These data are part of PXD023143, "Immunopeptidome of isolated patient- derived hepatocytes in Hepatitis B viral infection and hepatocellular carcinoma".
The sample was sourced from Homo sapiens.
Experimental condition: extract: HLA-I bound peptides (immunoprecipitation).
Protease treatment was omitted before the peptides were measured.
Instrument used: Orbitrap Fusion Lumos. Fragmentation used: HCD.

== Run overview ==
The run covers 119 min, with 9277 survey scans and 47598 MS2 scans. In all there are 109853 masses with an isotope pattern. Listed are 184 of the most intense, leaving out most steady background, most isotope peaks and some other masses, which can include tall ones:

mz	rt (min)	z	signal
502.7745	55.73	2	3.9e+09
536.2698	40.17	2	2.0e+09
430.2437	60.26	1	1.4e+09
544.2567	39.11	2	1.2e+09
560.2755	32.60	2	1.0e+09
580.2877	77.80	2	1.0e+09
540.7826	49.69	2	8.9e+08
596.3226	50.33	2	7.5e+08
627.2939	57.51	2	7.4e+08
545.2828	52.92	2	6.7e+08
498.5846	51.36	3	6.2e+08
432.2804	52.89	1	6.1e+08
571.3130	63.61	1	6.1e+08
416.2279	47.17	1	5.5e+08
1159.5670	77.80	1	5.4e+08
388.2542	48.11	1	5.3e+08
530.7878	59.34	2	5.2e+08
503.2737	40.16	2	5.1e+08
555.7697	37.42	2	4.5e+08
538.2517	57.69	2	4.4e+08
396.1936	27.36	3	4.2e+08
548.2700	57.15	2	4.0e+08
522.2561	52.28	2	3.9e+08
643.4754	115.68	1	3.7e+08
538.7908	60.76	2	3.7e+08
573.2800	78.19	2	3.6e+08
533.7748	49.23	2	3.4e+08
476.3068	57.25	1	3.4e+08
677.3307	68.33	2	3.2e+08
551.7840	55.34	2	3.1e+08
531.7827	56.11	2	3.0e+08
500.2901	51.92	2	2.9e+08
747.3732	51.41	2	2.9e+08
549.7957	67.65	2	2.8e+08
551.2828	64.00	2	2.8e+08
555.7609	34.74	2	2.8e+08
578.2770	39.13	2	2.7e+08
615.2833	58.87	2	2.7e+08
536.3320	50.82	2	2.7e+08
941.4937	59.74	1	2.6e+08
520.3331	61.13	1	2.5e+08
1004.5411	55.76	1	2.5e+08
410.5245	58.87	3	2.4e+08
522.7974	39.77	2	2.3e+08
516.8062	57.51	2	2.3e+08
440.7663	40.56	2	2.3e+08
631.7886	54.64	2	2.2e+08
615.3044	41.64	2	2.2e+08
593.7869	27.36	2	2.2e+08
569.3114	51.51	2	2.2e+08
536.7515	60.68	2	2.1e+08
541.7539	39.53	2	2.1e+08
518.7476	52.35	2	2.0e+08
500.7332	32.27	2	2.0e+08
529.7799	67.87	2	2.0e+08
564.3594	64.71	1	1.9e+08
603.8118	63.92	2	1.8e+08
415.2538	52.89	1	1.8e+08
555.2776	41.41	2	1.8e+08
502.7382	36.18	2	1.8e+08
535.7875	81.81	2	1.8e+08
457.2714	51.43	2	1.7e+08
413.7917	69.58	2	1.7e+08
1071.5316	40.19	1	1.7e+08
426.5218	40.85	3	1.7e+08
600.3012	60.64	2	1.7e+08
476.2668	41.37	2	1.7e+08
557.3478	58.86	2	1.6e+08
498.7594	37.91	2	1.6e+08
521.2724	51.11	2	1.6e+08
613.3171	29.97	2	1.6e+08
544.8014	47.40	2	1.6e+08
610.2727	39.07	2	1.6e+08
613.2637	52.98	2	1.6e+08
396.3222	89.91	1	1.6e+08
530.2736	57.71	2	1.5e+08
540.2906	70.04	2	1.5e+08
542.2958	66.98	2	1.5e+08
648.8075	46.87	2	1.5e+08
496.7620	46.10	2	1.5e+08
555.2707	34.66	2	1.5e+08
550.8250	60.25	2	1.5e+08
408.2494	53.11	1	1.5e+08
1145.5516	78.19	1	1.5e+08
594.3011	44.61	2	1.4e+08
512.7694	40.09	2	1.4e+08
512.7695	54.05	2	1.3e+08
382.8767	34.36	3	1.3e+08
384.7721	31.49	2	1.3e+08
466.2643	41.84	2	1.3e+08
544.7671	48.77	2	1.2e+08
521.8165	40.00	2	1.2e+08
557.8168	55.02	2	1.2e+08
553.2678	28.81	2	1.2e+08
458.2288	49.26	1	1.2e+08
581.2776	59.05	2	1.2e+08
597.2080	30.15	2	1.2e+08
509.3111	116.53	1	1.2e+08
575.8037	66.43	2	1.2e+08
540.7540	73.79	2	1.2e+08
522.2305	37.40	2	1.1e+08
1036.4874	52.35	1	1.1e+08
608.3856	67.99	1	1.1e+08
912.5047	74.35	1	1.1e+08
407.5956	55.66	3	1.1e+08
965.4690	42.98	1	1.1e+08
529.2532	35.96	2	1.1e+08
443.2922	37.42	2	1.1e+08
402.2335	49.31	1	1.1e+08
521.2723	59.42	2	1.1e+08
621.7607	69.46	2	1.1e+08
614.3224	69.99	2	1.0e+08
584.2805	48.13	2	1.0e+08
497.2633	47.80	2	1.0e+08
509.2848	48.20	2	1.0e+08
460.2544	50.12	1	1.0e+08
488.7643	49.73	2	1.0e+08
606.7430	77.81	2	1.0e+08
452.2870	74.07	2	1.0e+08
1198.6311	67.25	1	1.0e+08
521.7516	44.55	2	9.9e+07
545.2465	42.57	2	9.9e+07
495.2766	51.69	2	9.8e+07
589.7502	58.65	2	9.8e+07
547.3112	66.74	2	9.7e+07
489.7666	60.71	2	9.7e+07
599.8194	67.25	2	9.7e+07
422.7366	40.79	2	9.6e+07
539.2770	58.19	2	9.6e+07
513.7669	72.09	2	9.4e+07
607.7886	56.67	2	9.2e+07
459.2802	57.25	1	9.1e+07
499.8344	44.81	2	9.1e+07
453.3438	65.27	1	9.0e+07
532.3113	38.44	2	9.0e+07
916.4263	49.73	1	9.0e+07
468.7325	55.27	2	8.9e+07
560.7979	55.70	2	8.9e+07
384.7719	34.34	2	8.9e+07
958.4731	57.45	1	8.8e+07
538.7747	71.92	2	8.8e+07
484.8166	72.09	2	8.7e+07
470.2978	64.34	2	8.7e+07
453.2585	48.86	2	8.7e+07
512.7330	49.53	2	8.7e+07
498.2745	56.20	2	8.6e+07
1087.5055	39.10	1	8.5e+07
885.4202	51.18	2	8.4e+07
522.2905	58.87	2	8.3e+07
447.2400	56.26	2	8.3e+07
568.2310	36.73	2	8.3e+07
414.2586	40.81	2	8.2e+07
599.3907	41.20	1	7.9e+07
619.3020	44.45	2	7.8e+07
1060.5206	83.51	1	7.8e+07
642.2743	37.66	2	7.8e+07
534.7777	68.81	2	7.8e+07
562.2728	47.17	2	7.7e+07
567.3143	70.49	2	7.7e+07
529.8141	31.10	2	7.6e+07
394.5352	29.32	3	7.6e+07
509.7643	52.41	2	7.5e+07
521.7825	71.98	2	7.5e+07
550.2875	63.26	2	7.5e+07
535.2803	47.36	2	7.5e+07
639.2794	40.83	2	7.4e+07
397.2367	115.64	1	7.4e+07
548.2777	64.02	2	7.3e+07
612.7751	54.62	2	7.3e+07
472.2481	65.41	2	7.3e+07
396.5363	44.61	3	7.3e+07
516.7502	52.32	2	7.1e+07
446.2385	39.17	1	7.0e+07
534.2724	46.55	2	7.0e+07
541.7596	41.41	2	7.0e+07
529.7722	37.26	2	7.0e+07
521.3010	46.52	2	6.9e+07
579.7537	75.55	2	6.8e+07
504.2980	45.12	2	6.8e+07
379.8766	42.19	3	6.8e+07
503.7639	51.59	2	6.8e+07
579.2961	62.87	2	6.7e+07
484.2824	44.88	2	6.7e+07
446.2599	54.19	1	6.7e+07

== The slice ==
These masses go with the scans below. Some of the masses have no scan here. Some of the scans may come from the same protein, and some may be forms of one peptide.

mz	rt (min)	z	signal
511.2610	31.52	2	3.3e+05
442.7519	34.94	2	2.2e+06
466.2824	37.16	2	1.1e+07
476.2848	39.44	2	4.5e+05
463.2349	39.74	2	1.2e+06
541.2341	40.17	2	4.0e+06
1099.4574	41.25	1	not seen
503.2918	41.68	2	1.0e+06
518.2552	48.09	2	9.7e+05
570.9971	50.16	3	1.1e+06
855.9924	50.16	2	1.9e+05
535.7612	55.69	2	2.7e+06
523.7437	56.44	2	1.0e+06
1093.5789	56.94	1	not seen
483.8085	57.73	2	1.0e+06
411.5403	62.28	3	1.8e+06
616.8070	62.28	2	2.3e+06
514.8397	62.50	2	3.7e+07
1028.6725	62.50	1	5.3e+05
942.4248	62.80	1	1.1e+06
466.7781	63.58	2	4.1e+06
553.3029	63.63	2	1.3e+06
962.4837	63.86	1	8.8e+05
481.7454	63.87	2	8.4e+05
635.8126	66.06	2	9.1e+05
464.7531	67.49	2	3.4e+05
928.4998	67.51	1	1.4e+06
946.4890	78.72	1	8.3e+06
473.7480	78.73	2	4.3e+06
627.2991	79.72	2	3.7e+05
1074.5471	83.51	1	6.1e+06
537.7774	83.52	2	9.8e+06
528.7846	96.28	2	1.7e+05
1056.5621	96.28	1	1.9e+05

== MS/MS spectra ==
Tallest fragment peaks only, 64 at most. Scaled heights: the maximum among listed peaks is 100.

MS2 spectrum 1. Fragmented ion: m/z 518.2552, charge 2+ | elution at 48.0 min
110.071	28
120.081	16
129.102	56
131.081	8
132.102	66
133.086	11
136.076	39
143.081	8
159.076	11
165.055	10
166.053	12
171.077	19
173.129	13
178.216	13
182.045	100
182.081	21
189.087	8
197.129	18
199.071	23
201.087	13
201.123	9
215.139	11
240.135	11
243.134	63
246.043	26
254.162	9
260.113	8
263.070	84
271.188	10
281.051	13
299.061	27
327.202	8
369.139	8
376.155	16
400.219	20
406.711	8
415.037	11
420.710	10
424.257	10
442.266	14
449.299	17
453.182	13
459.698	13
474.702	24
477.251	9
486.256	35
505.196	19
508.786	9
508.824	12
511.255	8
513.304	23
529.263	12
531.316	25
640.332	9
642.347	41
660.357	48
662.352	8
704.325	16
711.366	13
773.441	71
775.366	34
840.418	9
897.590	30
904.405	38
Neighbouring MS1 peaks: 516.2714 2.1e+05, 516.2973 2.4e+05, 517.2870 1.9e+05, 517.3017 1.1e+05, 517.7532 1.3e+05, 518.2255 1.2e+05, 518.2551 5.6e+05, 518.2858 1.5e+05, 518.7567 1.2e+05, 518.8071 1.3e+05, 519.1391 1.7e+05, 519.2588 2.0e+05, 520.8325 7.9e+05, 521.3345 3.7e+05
Labelled peaks: 132.102 y1, 531.316 y5, 660.357 y6, 773.441 y7, 263.070 b2, 376.155 b3, 505.196 b4, 704.325 b6, 775.366 b7, 904.405 b8, 243.134 y2-H2O, 513.304 y5-H2O, 642.347 y6-H2O, 199.071 b2-CH4SO, 640.332 b6-CH4SO, 711.366 b7-CH4SO, 486.256 parent-CH4SO(2+), 400.219 int(EKAA), 442.266 int(LEKA)
Assignment: DM[Oxidation]LEKAAEL
Confidence: firm, 99%

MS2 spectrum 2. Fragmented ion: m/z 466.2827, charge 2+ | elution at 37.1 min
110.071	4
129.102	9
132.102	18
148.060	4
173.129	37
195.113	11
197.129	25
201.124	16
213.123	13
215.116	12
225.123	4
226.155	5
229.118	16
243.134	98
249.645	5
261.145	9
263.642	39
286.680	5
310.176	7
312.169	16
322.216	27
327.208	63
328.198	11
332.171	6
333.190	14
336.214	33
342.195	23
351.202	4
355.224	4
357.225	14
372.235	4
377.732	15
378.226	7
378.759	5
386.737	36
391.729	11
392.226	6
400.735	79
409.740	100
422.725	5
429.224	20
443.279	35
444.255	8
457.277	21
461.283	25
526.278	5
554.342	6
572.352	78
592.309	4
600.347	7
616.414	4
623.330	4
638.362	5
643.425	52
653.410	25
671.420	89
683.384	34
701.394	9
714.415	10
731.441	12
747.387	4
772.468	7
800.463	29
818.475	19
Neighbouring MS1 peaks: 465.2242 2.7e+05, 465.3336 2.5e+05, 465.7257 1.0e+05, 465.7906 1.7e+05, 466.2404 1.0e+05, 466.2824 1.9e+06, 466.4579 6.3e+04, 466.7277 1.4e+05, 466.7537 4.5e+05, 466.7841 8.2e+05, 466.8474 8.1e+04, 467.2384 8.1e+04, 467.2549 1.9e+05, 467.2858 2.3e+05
Labelled peaks: 132.102 y1, 261.145 y2, 731.441 y6, 201.124 b2, 357.225 b3, 444.255 b4, 572.352 b5, 286.680 b5(2+), 671.420 b6, 336.214 b6(2+), 800.463 b7, 400.735 b7(2+), 243.134 y2-H2O, 714.415 y6-NH3, 554.342 b5-H2O, 653.410 b6-H2O, 327.208 b6-H2O(2+), 391.729 b7-H2O(2+), 392.226 b7-NH3(2+), 173.129 a2, 643.425 a6, 772.468 a7, 457.277 parent-H2O(2+), 229.118 int(VE), 372.235 int(RSK)
Assignment: SIRSKVEL
Confidence: firm, 99%

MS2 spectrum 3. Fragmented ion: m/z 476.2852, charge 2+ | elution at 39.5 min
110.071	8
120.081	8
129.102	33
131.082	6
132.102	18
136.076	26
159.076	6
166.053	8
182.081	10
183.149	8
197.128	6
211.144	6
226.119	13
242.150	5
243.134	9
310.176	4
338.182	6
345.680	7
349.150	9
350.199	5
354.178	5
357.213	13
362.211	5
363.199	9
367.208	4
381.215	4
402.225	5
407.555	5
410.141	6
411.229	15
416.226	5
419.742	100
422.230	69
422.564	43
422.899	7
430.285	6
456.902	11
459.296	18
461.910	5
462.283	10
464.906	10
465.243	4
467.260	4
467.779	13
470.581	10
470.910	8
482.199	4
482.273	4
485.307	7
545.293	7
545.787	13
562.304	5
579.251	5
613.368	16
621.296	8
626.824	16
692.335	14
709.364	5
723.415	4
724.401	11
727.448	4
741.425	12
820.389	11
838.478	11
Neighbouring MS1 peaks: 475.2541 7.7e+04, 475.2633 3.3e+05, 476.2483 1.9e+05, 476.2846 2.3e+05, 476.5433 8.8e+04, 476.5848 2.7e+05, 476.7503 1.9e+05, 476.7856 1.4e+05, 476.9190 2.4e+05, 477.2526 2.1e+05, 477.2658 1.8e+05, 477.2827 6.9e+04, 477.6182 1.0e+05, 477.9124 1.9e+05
Labelled peaks: 132.102 y1, 357.213 y3, 485.307 y4, 613.368 y5, 741.425 y6, 838.478 y7, 419.742 y7(2+), 211.144 b2, 467.260 b4, 242.150 y2-H2O, 243.134 y2-NH3, 724.401 y6-NH3, 411.229 y7-NH3(2+), 402.225 b7-NH3(2+), 183.149 a2, 354.178 int(PQQ), 482.273 int(PQQK)
Assignment: LPQQKPQL
Confidence: firm, 99%

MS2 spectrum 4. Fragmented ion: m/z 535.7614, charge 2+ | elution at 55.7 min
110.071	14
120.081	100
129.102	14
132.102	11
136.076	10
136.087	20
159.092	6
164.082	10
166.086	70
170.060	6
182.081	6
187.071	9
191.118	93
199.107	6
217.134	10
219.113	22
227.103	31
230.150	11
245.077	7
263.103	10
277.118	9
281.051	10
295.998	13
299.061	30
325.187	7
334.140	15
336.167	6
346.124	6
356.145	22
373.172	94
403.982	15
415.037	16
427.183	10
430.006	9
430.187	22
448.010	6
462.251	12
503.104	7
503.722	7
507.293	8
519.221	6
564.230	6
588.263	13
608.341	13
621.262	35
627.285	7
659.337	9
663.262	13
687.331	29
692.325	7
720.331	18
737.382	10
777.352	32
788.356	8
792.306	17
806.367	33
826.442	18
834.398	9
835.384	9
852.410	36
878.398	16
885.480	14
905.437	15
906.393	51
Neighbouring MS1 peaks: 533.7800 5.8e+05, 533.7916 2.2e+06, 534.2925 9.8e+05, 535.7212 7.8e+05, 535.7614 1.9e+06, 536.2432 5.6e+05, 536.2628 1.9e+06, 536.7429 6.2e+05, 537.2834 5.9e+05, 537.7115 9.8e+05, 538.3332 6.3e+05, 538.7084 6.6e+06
Labelled peaks: 166.086 y1, 507.293 y4, 608.341 y5, 737.382 y6, 852.410 y7, 219.113 b2, 334.140 b3, 564.230 b5, 692.325 b6, 806.367 b7, 905.437 b8, 834.398 y7-H2O, 835.384 y7-NH3, 788.356 b7-H2O, 191.118 a2, 346.124 int(DET), 120.081 imm. F
Assignment: AFDETKNVF
Confidence: firm, 99%

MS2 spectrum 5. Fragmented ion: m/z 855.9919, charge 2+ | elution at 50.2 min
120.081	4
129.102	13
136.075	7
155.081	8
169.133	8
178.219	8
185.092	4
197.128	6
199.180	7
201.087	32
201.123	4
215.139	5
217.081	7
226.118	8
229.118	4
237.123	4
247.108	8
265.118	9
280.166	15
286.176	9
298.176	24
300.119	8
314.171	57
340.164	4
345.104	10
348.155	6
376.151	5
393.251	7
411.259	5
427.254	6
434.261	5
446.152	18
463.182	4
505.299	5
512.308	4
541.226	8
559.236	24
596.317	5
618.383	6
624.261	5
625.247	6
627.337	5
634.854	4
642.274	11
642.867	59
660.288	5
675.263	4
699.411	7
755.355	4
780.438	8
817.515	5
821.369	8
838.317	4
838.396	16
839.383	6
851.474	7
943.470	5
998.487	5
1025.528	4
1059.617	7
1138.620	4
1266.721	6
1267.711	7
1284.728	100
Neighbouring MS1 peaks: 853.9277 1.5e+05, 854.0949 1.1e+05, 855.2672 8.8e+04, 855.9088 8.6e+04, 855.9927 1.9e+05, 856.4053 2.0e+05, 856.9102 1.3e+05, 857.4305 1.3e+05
Labelled peaks: 434.261 y4, 505.299 y5, 618.383 y6, 817.515 y8, 1059.617 y10, 1284.728 y12, 642.867 y12(2+), 699.411 y13(2+), 201.087 b2, 314.171 b3, 427.254 b4, 129.102 y1-H2O, 1266.721 y12-H2O, 1267.711 y12-NH3, 286.176 a3, 201.123 int(SL), 226.118 int(PQ), 340.164 int(PQN), 596.317 int(PQNQK)
Assignment: AEIIPQNQKAIASSLK
Confidence: firm, 99%

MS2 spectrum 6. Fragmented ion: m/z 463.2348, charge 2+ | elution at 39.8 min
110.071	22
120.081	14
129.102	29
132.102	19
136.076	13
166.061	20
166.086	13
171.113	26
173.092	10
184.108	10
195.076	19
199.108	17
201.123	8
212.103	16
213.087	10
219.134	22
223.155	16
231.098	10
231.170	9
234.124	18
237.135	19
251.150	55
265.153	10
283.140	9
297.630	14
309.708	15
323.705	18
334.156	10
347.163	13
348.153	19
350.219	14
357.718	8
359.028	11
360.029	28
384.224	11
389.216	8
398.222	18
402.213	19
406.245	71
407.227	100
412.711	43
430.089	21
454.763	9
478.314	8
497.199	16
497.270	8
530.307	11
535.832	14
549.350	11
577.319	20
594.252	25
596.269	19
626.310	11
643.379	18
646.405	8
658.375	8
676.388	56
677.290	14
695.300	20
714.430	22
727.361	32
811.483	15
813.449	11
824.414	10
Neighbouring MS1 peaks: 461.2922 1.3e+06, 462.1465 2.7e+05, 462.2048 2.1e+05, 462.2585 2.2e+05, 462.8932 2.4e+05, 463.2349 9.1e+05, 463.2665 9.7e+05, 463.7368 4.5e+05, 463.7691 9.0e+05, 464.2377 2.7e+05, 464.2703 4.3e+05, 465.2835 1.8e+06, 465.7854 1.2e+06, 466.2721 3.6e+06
Labelled peaks: 132.102 y1, 231.170 y2, 497.270 y4, 626.310 y5, 727.361 y6, 824.414 y7, 412.711 y7(2+), 199.108 b2, 695.300 b6, 348.153 b6(2+), 350.219 y3-H2O, 677.290 b6-H2O, 171.113 a2, 497.199 int(TEEH), 594.252 int(PTEEH), 110.071 imm. H
Assignment: TPTEEHVL
Confidence: firm, 99%
Another precursor seems to contribute: NPAIKHVF [z=2] - 166.086 y1, 212.103 b2, 265.153 y2, 283.140 b3, 402.213 y3, 530.307 y4, 714.430 y6, 811.483 y7

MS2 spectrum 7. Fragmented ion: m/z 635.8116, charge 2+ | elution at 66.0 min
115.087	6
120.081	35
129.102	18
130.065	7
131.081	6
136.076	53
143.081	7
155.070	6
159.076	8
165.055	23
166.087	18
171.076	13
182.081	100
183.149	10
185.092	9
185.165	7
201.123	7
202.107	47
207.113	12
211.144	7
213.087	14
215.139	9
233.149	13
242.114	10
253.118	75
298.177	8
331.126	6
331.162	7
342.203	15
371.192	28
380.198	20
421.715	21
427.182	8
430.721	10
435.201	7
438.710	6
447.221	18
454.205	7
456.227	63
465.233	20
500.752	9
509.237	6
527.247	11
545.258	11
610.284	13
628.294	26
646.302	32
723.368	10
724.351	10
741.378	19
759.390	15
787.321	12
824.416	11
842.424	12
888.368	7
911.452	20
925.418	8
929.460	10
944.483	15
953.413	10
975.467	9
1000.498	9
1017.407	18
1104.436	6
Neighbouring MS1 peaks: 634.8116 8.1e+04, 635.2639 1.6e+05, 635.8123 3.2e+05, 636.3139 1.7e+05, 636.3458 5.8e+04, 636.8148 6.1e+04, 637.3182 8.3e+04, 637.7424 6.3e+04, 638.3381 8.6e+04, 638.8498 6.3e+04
Labelled peaks: 182.081 y1, 253.118 y2, 331.126 b3, 545.258 b5, 646.302 b6, 759.390 b7, 427.182 b4-NH3, 527.247 b5-H2O, 628.294 b6-H2O, 741.378 b7-H2O, 842.424 b8-H2O, 929.460 b9-H2O, 1000.498 b10-H2O, 331.162 int(TSAA), 136.076 imm. Y
Assignment: QSDLTTLTSAAY
Confidence: firm, 99%

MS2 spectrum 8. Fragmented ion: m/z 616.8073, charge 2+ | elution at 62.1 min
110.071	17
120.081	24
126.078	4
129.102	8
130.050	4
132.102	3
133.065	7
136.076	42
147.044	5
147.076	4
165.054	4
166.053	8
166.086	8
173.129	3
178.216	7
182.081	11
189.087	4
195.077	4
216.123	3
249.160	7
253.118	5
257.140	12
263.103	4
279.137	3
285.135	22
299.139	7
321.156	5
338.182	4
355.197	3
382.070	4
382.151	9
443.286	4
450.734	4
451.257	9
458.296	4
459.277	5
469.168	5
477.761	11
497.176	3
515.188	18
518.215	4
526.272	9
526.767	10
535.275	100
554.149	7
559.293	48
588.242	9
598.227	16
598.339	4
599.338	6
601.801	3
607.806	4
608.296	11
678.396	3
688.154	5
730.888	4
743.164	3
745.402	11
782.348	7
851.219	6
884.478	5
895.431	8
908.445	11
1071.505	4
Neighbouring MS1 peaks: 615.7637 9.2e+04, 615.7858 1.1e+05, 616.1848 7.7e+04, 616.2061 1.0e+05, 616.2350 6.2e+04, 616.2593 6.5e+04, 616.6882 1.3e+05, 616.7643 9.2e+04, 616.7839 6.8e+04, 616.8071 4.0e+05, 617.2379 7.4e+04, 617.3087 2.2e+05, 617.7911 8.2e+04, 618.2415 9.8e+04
Labelled peaks: 182.081 y1, 338.182 y2, 598.339 y4, 745.402 y5, 559.293 y8(2+), 782.348 b6, 895.431 b7, 526.272 b8(2+), 321.156 y2-NH3, 884.478 y6-NH3, 607.806 parent-H2O(2+), 608.296 parent-NH3(2+), 120.081 imm. F, 136.076 imm. Y
Assignment: DSERFFIRY
Confidence: good, 95%

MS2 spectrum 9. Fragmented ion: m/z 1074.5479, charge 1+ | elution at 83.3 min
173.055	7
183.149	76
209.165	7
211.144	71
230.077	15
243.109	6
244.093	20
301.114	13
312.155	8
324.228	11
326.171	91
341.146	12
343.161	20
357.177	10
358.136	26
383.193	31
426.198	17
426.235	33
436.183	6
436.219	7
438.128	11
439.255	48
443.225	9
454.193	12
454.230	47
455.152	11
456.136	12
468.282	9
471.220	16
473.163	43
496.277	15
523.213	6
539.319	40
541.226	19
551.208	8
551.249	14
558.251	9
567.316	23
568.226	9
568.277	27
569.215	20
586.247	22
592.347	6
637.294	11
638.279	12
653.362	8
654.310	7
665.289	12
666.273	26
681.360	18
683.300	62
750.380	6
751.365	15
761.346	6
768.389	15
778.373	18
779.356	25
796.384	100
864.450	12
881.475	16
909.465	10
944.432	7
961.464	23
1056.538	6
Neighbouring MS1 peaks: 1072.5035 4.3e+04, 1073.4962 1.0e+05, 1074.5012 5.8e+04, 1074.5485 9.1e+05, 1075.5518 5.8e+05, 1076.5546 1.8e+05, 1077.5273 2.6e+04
Labelled peaks: 961.464 y9, 211.144 b2, 324.228 b3, 439.255 b4, 496.277 b5, 567.316 b6, 681.360 b7, 796.384 b8, 909.465 b9, 944.432 y9-NH3, 778.373 b8-H2O, 779.356 b8-NH3, 183.149 a2, 468.282 a5, 539.319 a6, 653.362 a7, 768.389 a8, 881.475 a9, 1056.538 parent-H2O, 243.109 int(GAN), 244.093 int(DGA), 301.114 int(AND), 326.171 int(PID), 343.161 int(NDL), 357.177 int(IDGA), 358.136 int(DGAN), 383.193 int(PIDG), 454.230 int(PIDGA), 568.277 int(PIDGAN)
Assignment: LPIDGANDLF
Confidence: firm, 99%

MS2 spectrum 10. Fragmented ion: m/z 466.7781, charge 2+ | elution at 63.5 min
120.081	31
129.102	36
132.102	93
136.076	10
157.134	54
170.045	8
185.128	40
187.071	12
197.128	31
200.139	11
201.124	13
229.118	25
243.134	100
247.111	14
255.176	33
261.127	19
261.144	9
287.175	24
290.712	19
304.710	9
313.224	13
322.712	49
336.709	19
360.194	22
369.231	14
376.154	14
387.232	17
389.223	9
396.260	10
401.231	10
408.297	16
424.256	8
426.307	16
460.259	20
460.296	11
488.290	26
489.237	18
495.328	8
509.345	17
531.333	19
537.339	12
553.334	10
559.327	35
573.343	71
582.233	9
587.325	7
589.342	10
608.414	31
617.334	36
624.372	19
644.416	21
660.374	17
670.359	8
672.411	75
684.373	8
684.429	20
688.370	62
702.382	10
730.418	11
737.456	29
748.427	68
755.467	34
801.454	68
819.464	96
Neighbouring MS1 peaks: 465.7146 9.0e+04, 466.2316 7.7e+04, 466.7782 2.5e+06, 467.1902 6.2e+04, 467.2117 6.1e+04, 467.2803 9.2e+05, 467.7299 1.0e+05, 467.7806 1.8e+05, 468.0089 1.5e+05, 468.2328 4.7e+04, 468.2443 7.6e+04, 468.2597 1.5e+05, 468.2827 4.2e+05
Labelled peaks: 132.102 y1, 261.144 y2, 748.427 y6, 819.464 y7, 185.128 b2, 313.224 b3, 426.307 b4, 573.343 b5, 287.175 b5(2+), 672.411 b6, 336.709 b6(2+), 801.454 b7, 401.231 b7(2+), 243.134 y2-H2O, 489.237 y4-H2O, 684.429 y6-CH4SO, 730.418 y6-H2O, 755.467 y7-CH4SO, 408.297 b4-H2O, 509.345 b5-CH4SO, 608.414 b6-CH4SO, 737.456 b7-CH4SO, 157.134 a2, 644.416 a6, 200.139 int(AK), 201.124 int(VE-CO), 229.118 int(VE), 247.111 int(M[Oxidation]V), 261.127 int(LM[Oxidation]), 360.194 int(LM[Oxidation]V), 376.154 int(M[Oxidation]VE), 389.223 int(KLM[Oxidation]), 460.259 int(AKLM[Oxidation]), 488.290 int(KLM[Oxidation]V)
Assignment: IAKLM[Oxidation]VEL
Confidence: good, 95%

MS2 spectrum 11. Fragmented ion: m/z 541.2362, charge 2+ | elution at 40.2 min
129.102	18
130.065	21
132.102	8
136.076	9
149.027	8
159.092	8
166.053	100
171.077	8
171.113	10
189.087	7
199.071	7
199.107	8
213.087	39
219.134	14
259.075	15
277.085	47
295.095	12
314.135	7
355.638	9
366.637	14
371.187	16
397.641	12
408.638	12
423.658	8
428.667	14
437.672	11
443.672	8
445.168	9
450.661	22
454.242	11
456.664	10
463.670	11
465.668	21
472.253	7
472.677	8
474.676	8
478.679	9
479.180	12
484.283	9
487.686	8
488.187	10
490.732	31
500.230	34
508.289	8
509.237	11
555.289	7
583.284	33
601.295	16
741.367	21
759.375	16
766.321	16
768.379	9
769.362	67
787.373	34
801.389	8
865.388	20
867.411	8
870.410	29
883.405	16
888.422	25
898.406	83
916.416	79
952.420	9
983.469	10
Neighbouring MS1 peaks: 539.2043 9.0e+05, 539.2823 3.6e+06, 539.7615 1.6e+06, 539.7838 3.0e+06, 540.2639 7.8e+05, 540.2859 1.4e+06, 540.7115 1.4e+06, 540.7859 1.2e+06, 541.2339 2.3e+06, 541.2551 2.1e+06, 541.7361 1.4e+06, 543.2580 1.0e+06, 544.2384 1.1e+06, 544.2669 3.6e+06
Labelled peaks: 166.053 y1, 295.095 y2, 766.321 y5, 865.388 y6, 952.420 y7, 472.253 b4, 601.295 b5, 787.373 b6, 916.416 b7, 277.085 y2-H2O, 801.389 y6-CH4SO, 199.071 b2-H2O, 454.242 b4-H2O, 583.284 b5-H2O, 769.362 b6-H2O, 898.406 b7-H2O, 189.087 a2, 759.375 a6, 888.422 a7, 509.237 parent-CH4SO(2+), 159.092 imm. W
Assignment: ESVREWEM[Oxidation]
Confidence: firm, 99%

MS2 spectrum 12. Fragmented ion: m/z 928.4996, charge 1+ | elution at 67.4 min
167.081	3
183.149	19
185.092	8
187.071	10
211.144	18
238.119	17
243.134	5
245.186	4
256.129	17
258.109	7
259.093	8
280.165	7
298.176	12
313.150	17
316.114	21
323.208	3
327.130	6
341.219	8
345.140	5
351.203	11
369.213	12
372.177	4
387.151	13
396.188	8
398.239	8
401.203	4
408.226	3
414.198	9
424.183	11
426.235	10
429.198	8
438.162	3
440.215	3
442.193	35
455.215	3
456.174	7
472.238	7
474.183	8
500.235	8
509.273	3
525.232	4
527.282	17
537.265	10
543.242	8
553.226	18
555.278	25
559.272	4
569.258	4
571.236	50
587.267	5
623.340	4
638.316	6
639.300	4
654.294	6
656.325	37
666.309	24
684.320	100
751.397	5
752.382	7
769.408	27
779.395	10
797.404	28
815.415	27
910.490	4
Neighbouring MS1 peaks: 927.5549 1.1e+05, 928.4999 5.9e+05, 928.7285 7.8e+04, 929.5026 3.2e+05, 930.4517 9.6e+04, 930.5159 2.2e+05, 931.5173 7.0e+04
Labelled peaks: 245.186 y2, 815.415 y8, 211.144 b2, 298.176 b3, 369.213 b4, 426.235 b5, 555.278 b6, 684.320 b7, 797.404 b8, 351.203 b4-H2O, 408.226 b5-H2O, 537.265 b6-H2O, 666.309 b7-H2O, 779.395 b8-H2O, 183.149 a2, 341.219 a4, 398.239 a5, 527.282 a6, 656.325 a7, 769.408 a8, 910.490 parent-H2O, 238.119 int(PSA-H2O), 256.129 int(PSA), 258.109 int(AGE), 313.150 int(PSAG), 316.114 int(GEE), 345.140 int(SAGE), 372.177 int(EEI), 387.151 int(AGEE), 429.198 int(GEEI), 442.193 int(PSAGE), 571.236 int(PSAGEE)
Assignment: LPSAGEEIL
Confidence: firm, 99%

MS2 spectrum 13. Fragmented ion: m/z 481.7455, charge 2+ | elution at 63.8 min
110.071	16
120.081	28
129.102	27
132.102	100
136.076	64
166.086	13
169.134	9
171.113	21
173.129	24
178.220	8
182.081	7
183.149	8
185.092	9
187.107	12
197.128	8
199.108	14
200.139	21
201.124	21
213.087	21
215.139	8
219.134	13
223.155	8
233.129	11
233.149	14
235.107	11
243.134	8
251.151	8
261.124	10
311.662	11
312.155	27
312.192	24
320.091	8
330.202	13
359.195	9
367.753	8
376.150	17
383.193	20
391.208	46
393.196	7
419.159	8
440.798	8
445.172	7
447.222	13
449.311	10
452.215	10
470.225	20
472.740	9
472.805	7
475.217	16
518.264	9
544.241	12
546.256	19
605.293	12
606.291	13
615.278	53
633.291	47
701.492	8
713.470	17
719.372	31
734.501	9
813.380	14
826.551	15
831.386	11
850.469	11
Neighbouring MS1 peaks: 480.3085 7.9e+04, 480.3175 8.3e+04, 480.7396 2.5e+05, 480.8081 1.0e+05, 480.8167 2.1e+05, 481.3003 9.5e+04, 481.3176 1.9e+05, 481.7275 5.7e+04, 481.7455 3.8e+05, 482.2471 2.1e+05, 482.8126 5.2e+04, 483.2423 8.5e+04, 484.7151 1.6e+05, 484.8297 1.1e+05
Labelled peaks: 132.102 y1, 233.149 y2, 330.202 y3, 261.124 b2, 376.150 b3, 475.217 b4, 546.256 b5, 633.291 b6, 831.386 b8, 215.139 y2-H2O, 312.192 y3-H2O, 615.278 b6-H2O, 813.380 b8-H2O, 233.129 a2, 447.222 a4, 518.264 a5, 605.293 a6, 472.740 parent-H2O(2+), 312.155 int(PDV), 383.193 int(PDVA), 470.225 int(PDVAS), 136.076 imm. Y
Assignment: YPDVASPTL
Confidence: firm, 98%

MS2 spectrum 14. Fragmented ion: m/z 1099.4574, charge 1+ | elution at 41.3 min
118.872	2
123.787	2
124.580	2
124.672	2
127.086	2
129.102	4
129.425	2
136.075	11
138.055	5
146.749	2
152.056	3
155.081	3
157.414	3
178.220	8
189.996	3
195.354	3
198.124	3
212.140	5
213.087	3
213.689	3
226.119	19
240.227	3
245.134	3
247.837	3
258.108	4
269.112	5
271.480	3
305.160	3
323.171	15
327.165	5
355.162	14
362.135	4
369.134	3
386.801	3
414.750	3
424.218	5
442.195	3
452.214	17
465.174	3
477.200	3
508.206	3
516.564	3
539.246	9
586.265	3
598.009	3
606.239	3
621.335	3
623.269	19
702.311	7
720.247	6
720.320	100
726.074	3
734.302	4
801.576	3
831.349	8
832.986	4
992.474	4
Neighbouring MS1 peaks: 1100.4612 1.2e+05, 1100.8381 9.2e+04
Labelled peaks: 269.112 y2, 623.269 y5, 720.320 y6, 477.200 b4, 702.311 b6, 831.349 b7, 508.206 y4-H2O, 606.239 y5-NH3, 198.124 int(PQ-CO), 213.087 int(DP), 226.119 int(PQ), 258.108 int(QE), 323.171 int(PPQ), 355.162 int(PQE), 442.195 int(PQES), 452.214 int(PPQE), 539.246 int(PPQES), 136.075 imm. Y
Assignment: YTDPPQESY
Confidence: firm, 99%

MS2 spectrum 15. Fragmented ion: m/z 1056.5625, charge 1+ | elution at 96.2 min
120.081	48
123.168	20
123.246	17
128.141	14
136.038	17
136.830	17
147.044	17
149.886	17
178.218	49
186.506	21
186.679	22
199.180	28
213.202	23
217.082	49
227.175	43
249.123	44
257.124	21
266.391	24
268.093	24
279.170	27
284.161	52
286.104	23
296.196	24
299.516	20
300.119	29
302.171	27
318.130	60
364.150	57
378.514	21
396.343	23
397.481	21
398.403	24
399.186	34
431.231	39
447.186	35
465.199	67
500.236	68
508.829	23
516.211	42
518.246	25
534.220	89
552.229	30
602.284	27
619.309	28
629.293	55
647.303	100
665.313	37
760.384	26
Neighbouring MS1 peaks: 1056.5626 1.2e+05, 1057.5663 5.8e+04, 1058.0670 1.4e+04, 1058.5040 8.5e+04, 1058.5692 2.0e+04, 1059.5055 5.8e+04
Labelled peaks: 279.170 y2, 249.123 b2, 364.150 b3, 465.199 b4, 552.229 b5, 665.313 b6, 447.186 b4-H2O, 534.220 b5-H2O, 647.303 b6-H2O, 760.384 b7-H2O, 284.161 int(TSI-H2O), 300.119 int(TDT-H2O), 302.171 int(TSI), 318.130 int(TDT), 120.081 imm. F
Assignment: FTDTSIILF
Confidence: firm, 99%

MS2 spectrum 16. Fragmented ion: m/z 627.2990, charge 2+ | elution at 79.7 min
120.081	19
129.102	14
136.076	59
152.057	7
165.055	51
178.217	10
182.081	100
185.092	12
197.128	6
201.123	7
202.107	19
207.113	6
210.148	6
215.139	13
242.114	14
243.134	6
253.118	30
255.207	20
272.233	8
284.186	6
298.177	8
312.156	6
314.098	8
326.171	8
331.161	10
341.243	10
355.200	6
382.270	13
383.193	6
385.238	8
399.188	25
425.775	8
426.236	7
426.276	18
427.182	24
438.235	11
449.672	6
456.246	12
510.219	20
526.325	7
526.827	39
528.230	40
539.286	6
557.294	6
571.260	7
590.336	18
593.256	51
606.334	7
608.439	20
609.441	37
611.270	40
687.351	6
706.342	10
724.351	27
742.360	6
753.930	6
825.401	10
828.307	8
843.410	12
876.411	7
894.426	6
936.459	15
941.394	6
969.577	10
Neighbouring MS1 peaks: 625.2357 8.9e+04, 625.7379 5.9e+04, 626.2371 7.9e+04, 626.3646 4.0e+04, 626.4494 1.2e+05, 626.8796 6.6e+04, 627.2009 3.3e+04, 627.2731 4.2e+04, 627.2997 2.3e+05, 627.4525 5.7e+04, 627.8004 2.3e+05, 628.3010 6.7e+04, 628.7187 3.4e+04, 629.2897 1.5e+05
Against scan 7, the neutral mass is about 17.03 Da lighter. The peaks in common include that scan's y1 and y2. Moved by the same mass: scan 7's b3 to 314.098, b5 to 528.230, b7 to 742.360.
Labelled peaks: 182.081 y1, 253.118 y2, 314.098 b3, 427.182 b4, 528.230 b5, 742.360 b7, 843.410 b8, 510.219 b5-H2O, 611.270 b6-H2O, 724.351 b7-H2O, 825.401 b8-H2O, 399.188 a4, 331.161 int(TSAA), 136.076 imm. Y
Assignment: [Gln->pyro-Glu]-QSDLTTLTSAAY
Confidence: firm, 99%

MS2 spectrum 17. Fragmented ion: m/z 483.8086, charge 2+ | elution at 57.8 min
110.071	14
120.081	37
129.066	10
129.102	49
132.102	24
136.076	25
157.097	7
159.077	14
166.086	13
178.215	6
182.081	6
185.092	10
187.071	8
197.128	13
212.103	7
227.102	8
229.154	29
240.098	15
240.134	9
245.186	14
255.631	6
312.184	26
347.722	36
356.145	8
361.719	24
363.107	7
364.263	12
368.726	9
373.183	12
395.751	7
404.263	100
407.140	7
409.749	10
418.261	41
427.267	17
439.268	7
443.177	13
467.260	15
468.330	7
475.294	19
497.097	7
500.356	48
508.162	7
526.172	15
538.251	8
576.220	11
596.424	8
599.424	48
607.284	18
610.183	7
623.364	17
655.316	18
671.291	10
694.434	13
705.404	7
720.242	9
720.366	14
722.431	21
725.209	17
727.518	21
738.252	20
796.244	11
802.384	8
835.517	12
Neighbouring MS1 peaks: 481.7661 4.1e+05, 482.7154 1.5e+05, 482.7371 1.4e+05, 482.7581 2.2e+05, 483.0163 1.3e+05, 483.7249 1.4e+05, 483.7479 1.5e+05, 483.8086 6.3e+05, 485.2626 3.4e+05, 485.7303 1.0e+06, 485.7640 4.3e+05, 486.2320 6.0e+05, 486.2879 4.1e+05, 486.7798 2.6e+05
Labelled peaks: 132.102 y1, 245.186 y2, 500.356 y4, 599.424 y5, 727.518 y6, 364.263 y6(2+), 240.098 b2, 467.260 b4, 623.364 b5, 312.184 b5(2+), 722.431 b6, 361.719 b6(2+), 835.517 b7, 418.261 b7(2+), 705.404 b6-NH3, 409.749 b7-NH3(2+), 212.103 a2, 439.268 a4, 694.434 a6, 475.294 parent-NH3(2+), 468.330 int(VRVL)
Assignment: [Gln->pyro-Glu]-QQKVRVLL
Confidence: firm, 99%

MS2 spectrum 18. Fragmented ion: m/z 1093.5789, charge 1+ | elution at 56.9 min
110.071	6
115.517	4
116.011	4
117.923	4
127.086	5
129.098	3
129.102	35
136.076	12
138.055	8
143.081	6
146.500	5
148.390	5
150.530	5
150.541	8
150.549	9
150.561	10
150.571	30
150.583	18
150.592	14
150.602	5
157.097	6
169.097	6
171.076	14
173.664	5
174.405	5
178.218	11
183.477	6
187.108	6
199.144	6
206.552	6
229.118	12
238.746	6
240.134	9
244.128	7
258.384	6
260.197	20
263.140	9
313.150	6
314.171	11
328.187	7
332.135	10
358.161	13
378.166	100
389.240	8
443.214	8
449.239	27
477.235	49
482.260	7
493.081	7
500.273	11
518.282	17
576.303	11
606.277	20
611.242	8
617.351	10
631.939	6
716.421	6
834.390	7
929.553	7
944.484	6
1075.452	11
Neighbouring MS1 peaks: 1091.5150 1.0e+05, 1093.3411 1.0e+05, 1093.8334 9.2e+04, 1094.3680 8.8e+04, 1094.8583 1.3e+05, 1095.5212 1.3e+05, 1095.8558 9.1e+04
Labelled peaks: 260.197 y2, 389.240 y3, 518.282 y4, 617.351 y5, 716.421 y6, 263.140 b2, 378.166 b3, 477.235 b4, 576.303 b5, 834.390 b7, 500.273 y4-H2O, 449.239 a4, 314.171 int(DVV), 328.187 int(VVE), 358.161 int(VEE), 443.214 int(DVVE), 136.076 imm. Y
Assignment: VYDVVEEKL
Confidence: firm, 99%

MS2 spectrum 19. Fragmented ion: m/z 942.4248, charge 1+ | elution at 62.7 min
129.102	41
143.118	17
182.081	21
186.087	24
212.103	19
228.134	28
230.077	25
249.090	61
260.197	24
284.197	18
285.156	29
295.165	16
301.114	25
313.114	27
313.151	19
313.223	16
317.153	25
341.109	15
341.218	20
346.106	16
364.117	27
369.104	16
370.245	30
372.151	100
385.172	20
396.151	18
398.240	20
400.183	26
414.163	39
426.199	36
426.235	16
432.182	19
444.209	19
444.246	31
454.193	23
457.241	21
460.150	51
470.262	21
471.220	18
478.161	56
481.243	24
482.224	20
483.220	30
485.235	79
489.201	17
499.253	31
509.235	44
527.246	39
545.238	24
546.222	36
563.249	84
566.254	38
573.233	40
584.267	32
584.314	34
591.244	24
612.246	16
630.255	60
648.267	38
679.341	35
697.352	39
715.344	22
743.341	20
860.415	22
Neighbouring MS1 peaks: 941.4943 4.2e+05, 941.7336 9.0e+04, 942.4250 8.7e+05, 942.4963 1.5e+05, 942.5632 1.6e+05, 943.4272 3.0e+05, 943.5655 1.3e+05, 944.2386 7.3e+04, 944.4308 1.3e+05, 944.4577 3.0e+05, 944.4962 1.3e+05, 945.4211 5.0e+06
Labelled peaks: 182.081 y1, 295.165 y2, 249.090 b2, 364.117 b3, 478.161 b5, 591.244 b6, 648.267 b7, 414.163 b5-CH4SO, 460.150 b5-H2O, 527.246 b6-CH4SO, 573.233 b6-H2O, 584.267 b7-CH4SO, 630.255 b7-H2O, 697.352 b8-CH4SO, 743.341 b8-H2O, 563.249 a6, 228.134 int(GGL), 230.077 int(DGG), 284.197 int(LGL), 285.156 int(GGLG), 341.218 int(GLGL)
Assignment: M[Oxidation]TDGGLGLY
Confidence: firm, 99%

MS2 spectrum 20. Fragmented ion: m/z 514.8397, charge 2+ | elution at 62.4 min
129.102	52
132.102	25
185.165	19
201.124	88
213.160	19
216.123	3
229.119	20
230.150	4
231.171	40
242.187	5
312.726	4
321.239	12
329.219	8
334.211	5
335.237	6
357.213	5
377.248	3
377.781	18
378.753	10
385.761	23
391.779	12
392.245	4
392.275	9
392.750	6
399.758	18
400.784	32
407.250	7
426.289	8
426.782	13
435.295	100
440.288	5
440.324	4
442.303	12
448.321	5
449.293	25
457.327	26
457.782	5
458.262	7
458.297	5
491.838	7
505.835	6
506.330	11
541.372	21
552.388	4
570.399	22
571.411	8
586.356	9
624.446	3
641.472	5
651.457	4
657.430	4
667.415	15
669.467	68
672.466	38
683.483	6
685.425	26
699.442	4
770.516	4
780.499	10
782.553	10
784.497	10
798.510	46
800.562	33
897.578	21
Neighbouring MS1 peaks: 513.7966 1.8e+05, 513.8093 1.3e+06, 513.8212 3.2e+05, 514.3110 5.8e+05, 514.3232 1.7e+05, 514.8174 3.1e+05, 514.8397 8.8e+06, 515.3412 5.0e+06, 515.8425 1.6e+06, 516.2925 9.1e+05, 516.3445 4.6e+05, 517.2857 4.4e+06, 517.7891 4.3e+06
Labelled peaks: 132.102 y1, 231.171 y2, 672.466 y6, 800.562 y7, 400.784 y7(2+), 457.327 y8(2+), 229.119 b2, 357.213 b3, 458.262 b4, 586.356 b5, 685.425 b6, 798.510 b7, 399.758 b7(2+), 897.578 b8, 449.293 b8(2+), 213.160 y2-H2O, 782.553 y7-H2O, 391.779 y7-H2O(2+), 392.275 y7-NH3(2+), 448.321 y8-H2O(2+), 667.415 b6-H2O, 334.211 b6-H2O(2+), 780.499 b7-H2O, 440.288 b8-H2O(2+), 201.124 a2, 329.219 a3, 657.430 a6, 770.516 a7, 505.835 parent-H2O(2+), 506.330 parent-NH3(2+), 230.150 int(KT), 242.187 int(LK), 440.324 int(KVLV), 442.303 int(TKVL)
Assignment: DLKTKVLVL
Confidence: firm, 99%

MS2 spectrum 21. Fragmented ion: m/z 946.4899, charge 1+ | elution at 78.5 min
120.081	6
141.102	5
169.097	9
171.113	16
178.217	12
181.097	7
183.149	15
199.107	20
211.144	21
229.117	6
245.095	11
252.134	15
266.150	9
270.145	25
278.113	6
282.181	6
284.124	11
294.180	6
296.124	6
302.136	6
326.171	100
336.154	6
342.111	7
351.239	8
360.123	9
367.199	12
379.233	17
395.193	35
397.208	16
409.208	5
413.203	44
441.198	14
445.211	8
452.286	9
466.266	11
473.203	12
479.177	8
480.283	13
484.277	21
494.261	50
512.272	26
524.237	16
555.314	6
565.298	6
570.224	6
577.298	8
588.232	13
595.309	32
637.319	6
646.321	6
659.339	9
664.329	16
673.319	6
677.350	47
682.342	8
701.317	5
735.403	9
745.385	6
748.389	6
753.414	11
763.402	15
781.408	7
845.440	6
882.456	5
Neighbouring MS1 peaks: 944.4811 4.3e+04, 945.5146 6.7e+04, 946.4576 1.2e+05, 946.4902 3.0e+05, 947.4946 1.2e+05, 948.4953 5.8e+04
Labelled peaks: 677.350 y6, 748.389 y7, 845.440 y8, 199.107 b2, 270.145 b3, 367.199 b4, 480.283 b5, 595.309 b6, 682.342 b7, 781.408 b8, 659.339 y6-H2O, 577.298 b6-H2O, 664.329 b7-H2O, 763.402 b8-H2O, 171.113 a2, 452.286 a5, 753.414 a8, 266.150 int(PAP), 282.181 int(APL), 284.124 int(DSV-H2O), 302.136 int(DSV), 326.171 int(PLD), 379.233 int(PAPL), 397.208 int(APLD), 413.203 int(PLDS), 494.261 int(PAPLD), 512.272 int(PLDSV), 120.081 imm. F
Assignment: TPAPLDSVF
Confidence: firm, 99%

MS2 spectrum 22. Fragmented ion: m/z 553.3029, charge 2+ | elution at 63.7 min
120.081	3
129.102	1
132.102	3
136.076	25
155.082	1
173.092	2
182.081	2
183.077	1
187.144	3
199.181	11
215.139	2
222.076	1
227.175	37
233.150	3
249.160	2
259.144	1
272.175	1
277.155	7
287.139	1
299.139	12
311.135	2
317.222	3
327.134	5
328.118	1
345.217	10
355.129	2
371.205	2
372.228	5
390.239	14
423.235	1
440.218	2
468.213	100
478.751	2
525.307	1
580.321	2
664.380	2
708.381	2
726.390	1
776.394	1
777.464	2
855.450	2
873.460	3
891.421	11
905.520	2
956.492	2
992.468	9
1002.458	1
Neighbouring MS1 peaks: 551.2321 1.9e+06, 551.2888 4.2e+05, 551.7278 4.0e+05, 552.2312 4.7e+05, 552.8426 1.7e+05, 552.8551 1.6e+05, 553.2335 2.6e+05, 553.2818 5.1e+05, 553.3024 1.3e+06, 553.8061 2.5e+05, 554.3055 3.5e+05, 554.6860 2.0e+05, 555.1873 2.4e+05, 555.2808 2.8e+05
Labelled peaks: 132.102 y1, 233.150 y2, 664.380 y5, 777.464 y6, 905.520 y7, 726.390 b6, 873.460 b7, 215.139 y2-H2O, 183.077 b2-H2O, 311.135 b3-H2O, 580.321 b5-H2O, 708.381 b6-H2O, 855.450 b7-H2O, 956.492 b8-H2O, 478.751 b8-H2O(2+), 173.092 a2, 120.081 imm. F
Assignment: EAQLRQFTL
Confidence: good, 90%

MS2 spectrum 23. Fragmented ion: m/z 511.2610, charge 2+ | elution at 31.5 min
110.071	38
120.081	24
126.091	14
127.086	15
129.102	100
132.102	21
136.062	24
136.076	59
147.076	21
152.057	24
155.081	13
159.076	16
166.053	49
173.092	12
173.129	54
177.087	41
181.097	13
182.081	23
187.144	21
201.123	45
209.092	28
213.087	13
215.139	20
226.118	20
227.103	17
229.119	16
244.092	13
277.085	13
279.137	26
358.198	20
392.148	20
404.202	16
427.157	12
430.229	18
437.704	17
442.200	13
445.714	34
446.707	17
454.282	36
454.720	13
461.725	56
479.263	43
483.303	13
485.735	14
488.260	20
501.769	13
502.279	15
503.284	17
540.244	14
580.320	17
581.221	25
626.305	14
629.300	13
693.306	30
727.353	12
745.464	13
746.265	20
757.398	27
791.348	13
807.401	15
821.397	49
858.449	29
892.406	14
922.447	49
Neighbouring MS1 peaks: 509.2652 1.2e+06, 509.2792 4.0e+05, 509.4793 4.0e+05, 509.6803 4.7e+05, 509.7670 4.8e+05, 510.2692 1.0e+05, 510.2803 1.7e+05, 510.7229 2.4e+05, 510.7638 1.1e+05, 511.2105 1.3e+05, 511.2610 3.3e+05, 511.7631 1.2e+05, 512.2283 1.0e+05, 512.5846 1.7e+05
Labelled peaks: 132.102 y1, 279.137 y2, 442.200 y3, 693.306 y5, 821.397 y6, 922.447 y7, 461.725 y7(2+), 201.123 b2, 580.320 b5, 445.714 b7(2+), 215.139 y2-CH4SO, 629.300 y5-CH4SO, 757.398 y6-CH4SO, 858.449 y7-CH4SO, 173.129 a2, 479.263 parent-CH4SO(2+), 110.071 imm. H, 136.076 imm. Y
Assignment: VTKNHYM[Oxidation]L
Confidence: firm, 99%

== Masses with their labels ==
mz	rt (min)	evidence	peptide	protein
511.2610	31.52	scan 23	VTKNHYM[Oxidation]L	ITGB5
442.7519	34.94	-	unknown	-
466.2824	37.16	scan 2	SIRSKVEL	ITGB5
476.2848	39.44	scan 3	LPQQKPQL	NAV2
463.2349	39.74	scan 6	TPTEEHVL	SMPD4
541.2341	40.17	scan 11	ESVREWEM[Oxidation]	PGRMC2
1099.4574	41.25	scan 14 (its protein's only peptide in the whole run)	YTDPPQESY	CADM1 (rests on one peptide)
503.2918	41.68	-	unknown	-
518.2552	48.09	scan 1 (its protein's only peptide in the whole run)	DM[Oxidation]LEKAAEL	PCID2 (rests on one peptide)
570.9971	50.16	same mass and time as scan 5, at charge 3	AEIIPQNQKAIASSLK	ATP5PD
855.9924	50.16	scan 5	AEIIPQNQKAIASSLK	ATP5PD
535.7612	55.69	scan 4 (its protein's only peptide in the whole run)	AFDETKNVF	PDIA2 (rests on one peptide)
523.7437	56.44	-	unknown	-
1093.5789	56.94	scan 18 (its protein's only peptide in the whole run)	VYDVVEEKL	PTPN4 (rests on one peptide)
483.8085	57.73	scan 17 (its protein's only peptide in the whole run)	[Gln->pyro-Glu]-QQKVRVLL	CTNNBIP1 (rests on one peptide)
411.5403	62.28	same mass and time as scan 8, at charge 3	DSERFFIRY	TBCEL
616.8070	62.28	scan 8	DSERFFIRY	TBCEL
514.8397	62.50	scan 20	DLKTKVLVL	EXOC3
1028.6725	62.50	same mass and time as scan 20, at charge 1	DLKTKVLVL	EXOC3
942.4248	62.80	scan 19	M[Oxidation]TDGGLGLY	NAV2
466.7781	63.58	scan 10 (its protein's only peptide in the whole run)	IAKLM[Oxidation]VEL	CCT5 (rests on one peptide)
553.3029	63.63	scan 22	EAQLRQFTL	SMPD4
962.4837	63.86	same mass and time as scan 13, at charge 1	YPDVASPTL	NAV2
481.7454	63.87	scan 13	YPDVASPTL	NAV2
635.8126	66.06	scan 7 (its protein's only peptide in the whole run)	QSDLTTLTSAAY	GPS2 (rests on one peptide)
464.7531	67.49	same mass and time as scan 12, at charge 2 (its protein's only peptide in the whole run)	LPSAGEEIL	MTIF2 (rests on one peptide)
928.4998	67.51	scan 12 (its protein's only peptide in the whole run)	LPSAGEEIL	MTIF2 (rests on one peptide)
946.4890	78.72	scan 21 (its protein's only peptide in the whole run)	TPAPLDSVF	PROC (rests on one peptide)
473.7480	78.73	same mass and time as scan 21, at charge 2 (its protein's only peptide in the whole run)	TPAPLDSVF	PROC (rests on one peptide)
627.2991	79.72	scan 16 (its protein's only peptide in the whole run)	[Gln->pyro-Glu]-QSDLTTLTSAAY	GPS2 (rests on one peptide)
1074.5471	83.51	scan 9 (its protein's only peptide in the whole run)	LPIDGANDLF	OGA (rests on one peptide)
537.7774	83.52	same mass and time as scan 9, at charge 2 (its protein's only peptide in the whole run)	LPIDGANDLF	OGA (rests on one peptide)
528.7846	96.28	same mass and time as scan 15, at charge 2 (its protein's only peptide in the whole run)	FTDTSIILF	GNAI1 (or a close relative) (rests on one peptide)
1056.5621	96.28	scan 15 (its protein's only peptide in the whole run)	FTDTSIILF	GNAI1 (or a close relative) (rests on one peptide)

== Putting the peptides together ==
- Scans 2 and 23: 2 peptides of Integrin beta-5 (ITGB5, P18084). These scans cover residues 337-344 and 377-384 of its 799 residues.
- Scans 3, 13 and 19: 3 peptides of Neuron navigator 2 (NAV2, Q8IVL1). These scans cover residues 621-628, 907-915 and 1314-1322 of its 2488 residues.
- Scans 6 and 22: 2 peptides of Sphingomyelin phosphodiesterase 4 (SMPD4, Q9NXE4). These scans cover residues 360-367 and 673-681 of its 866 residues.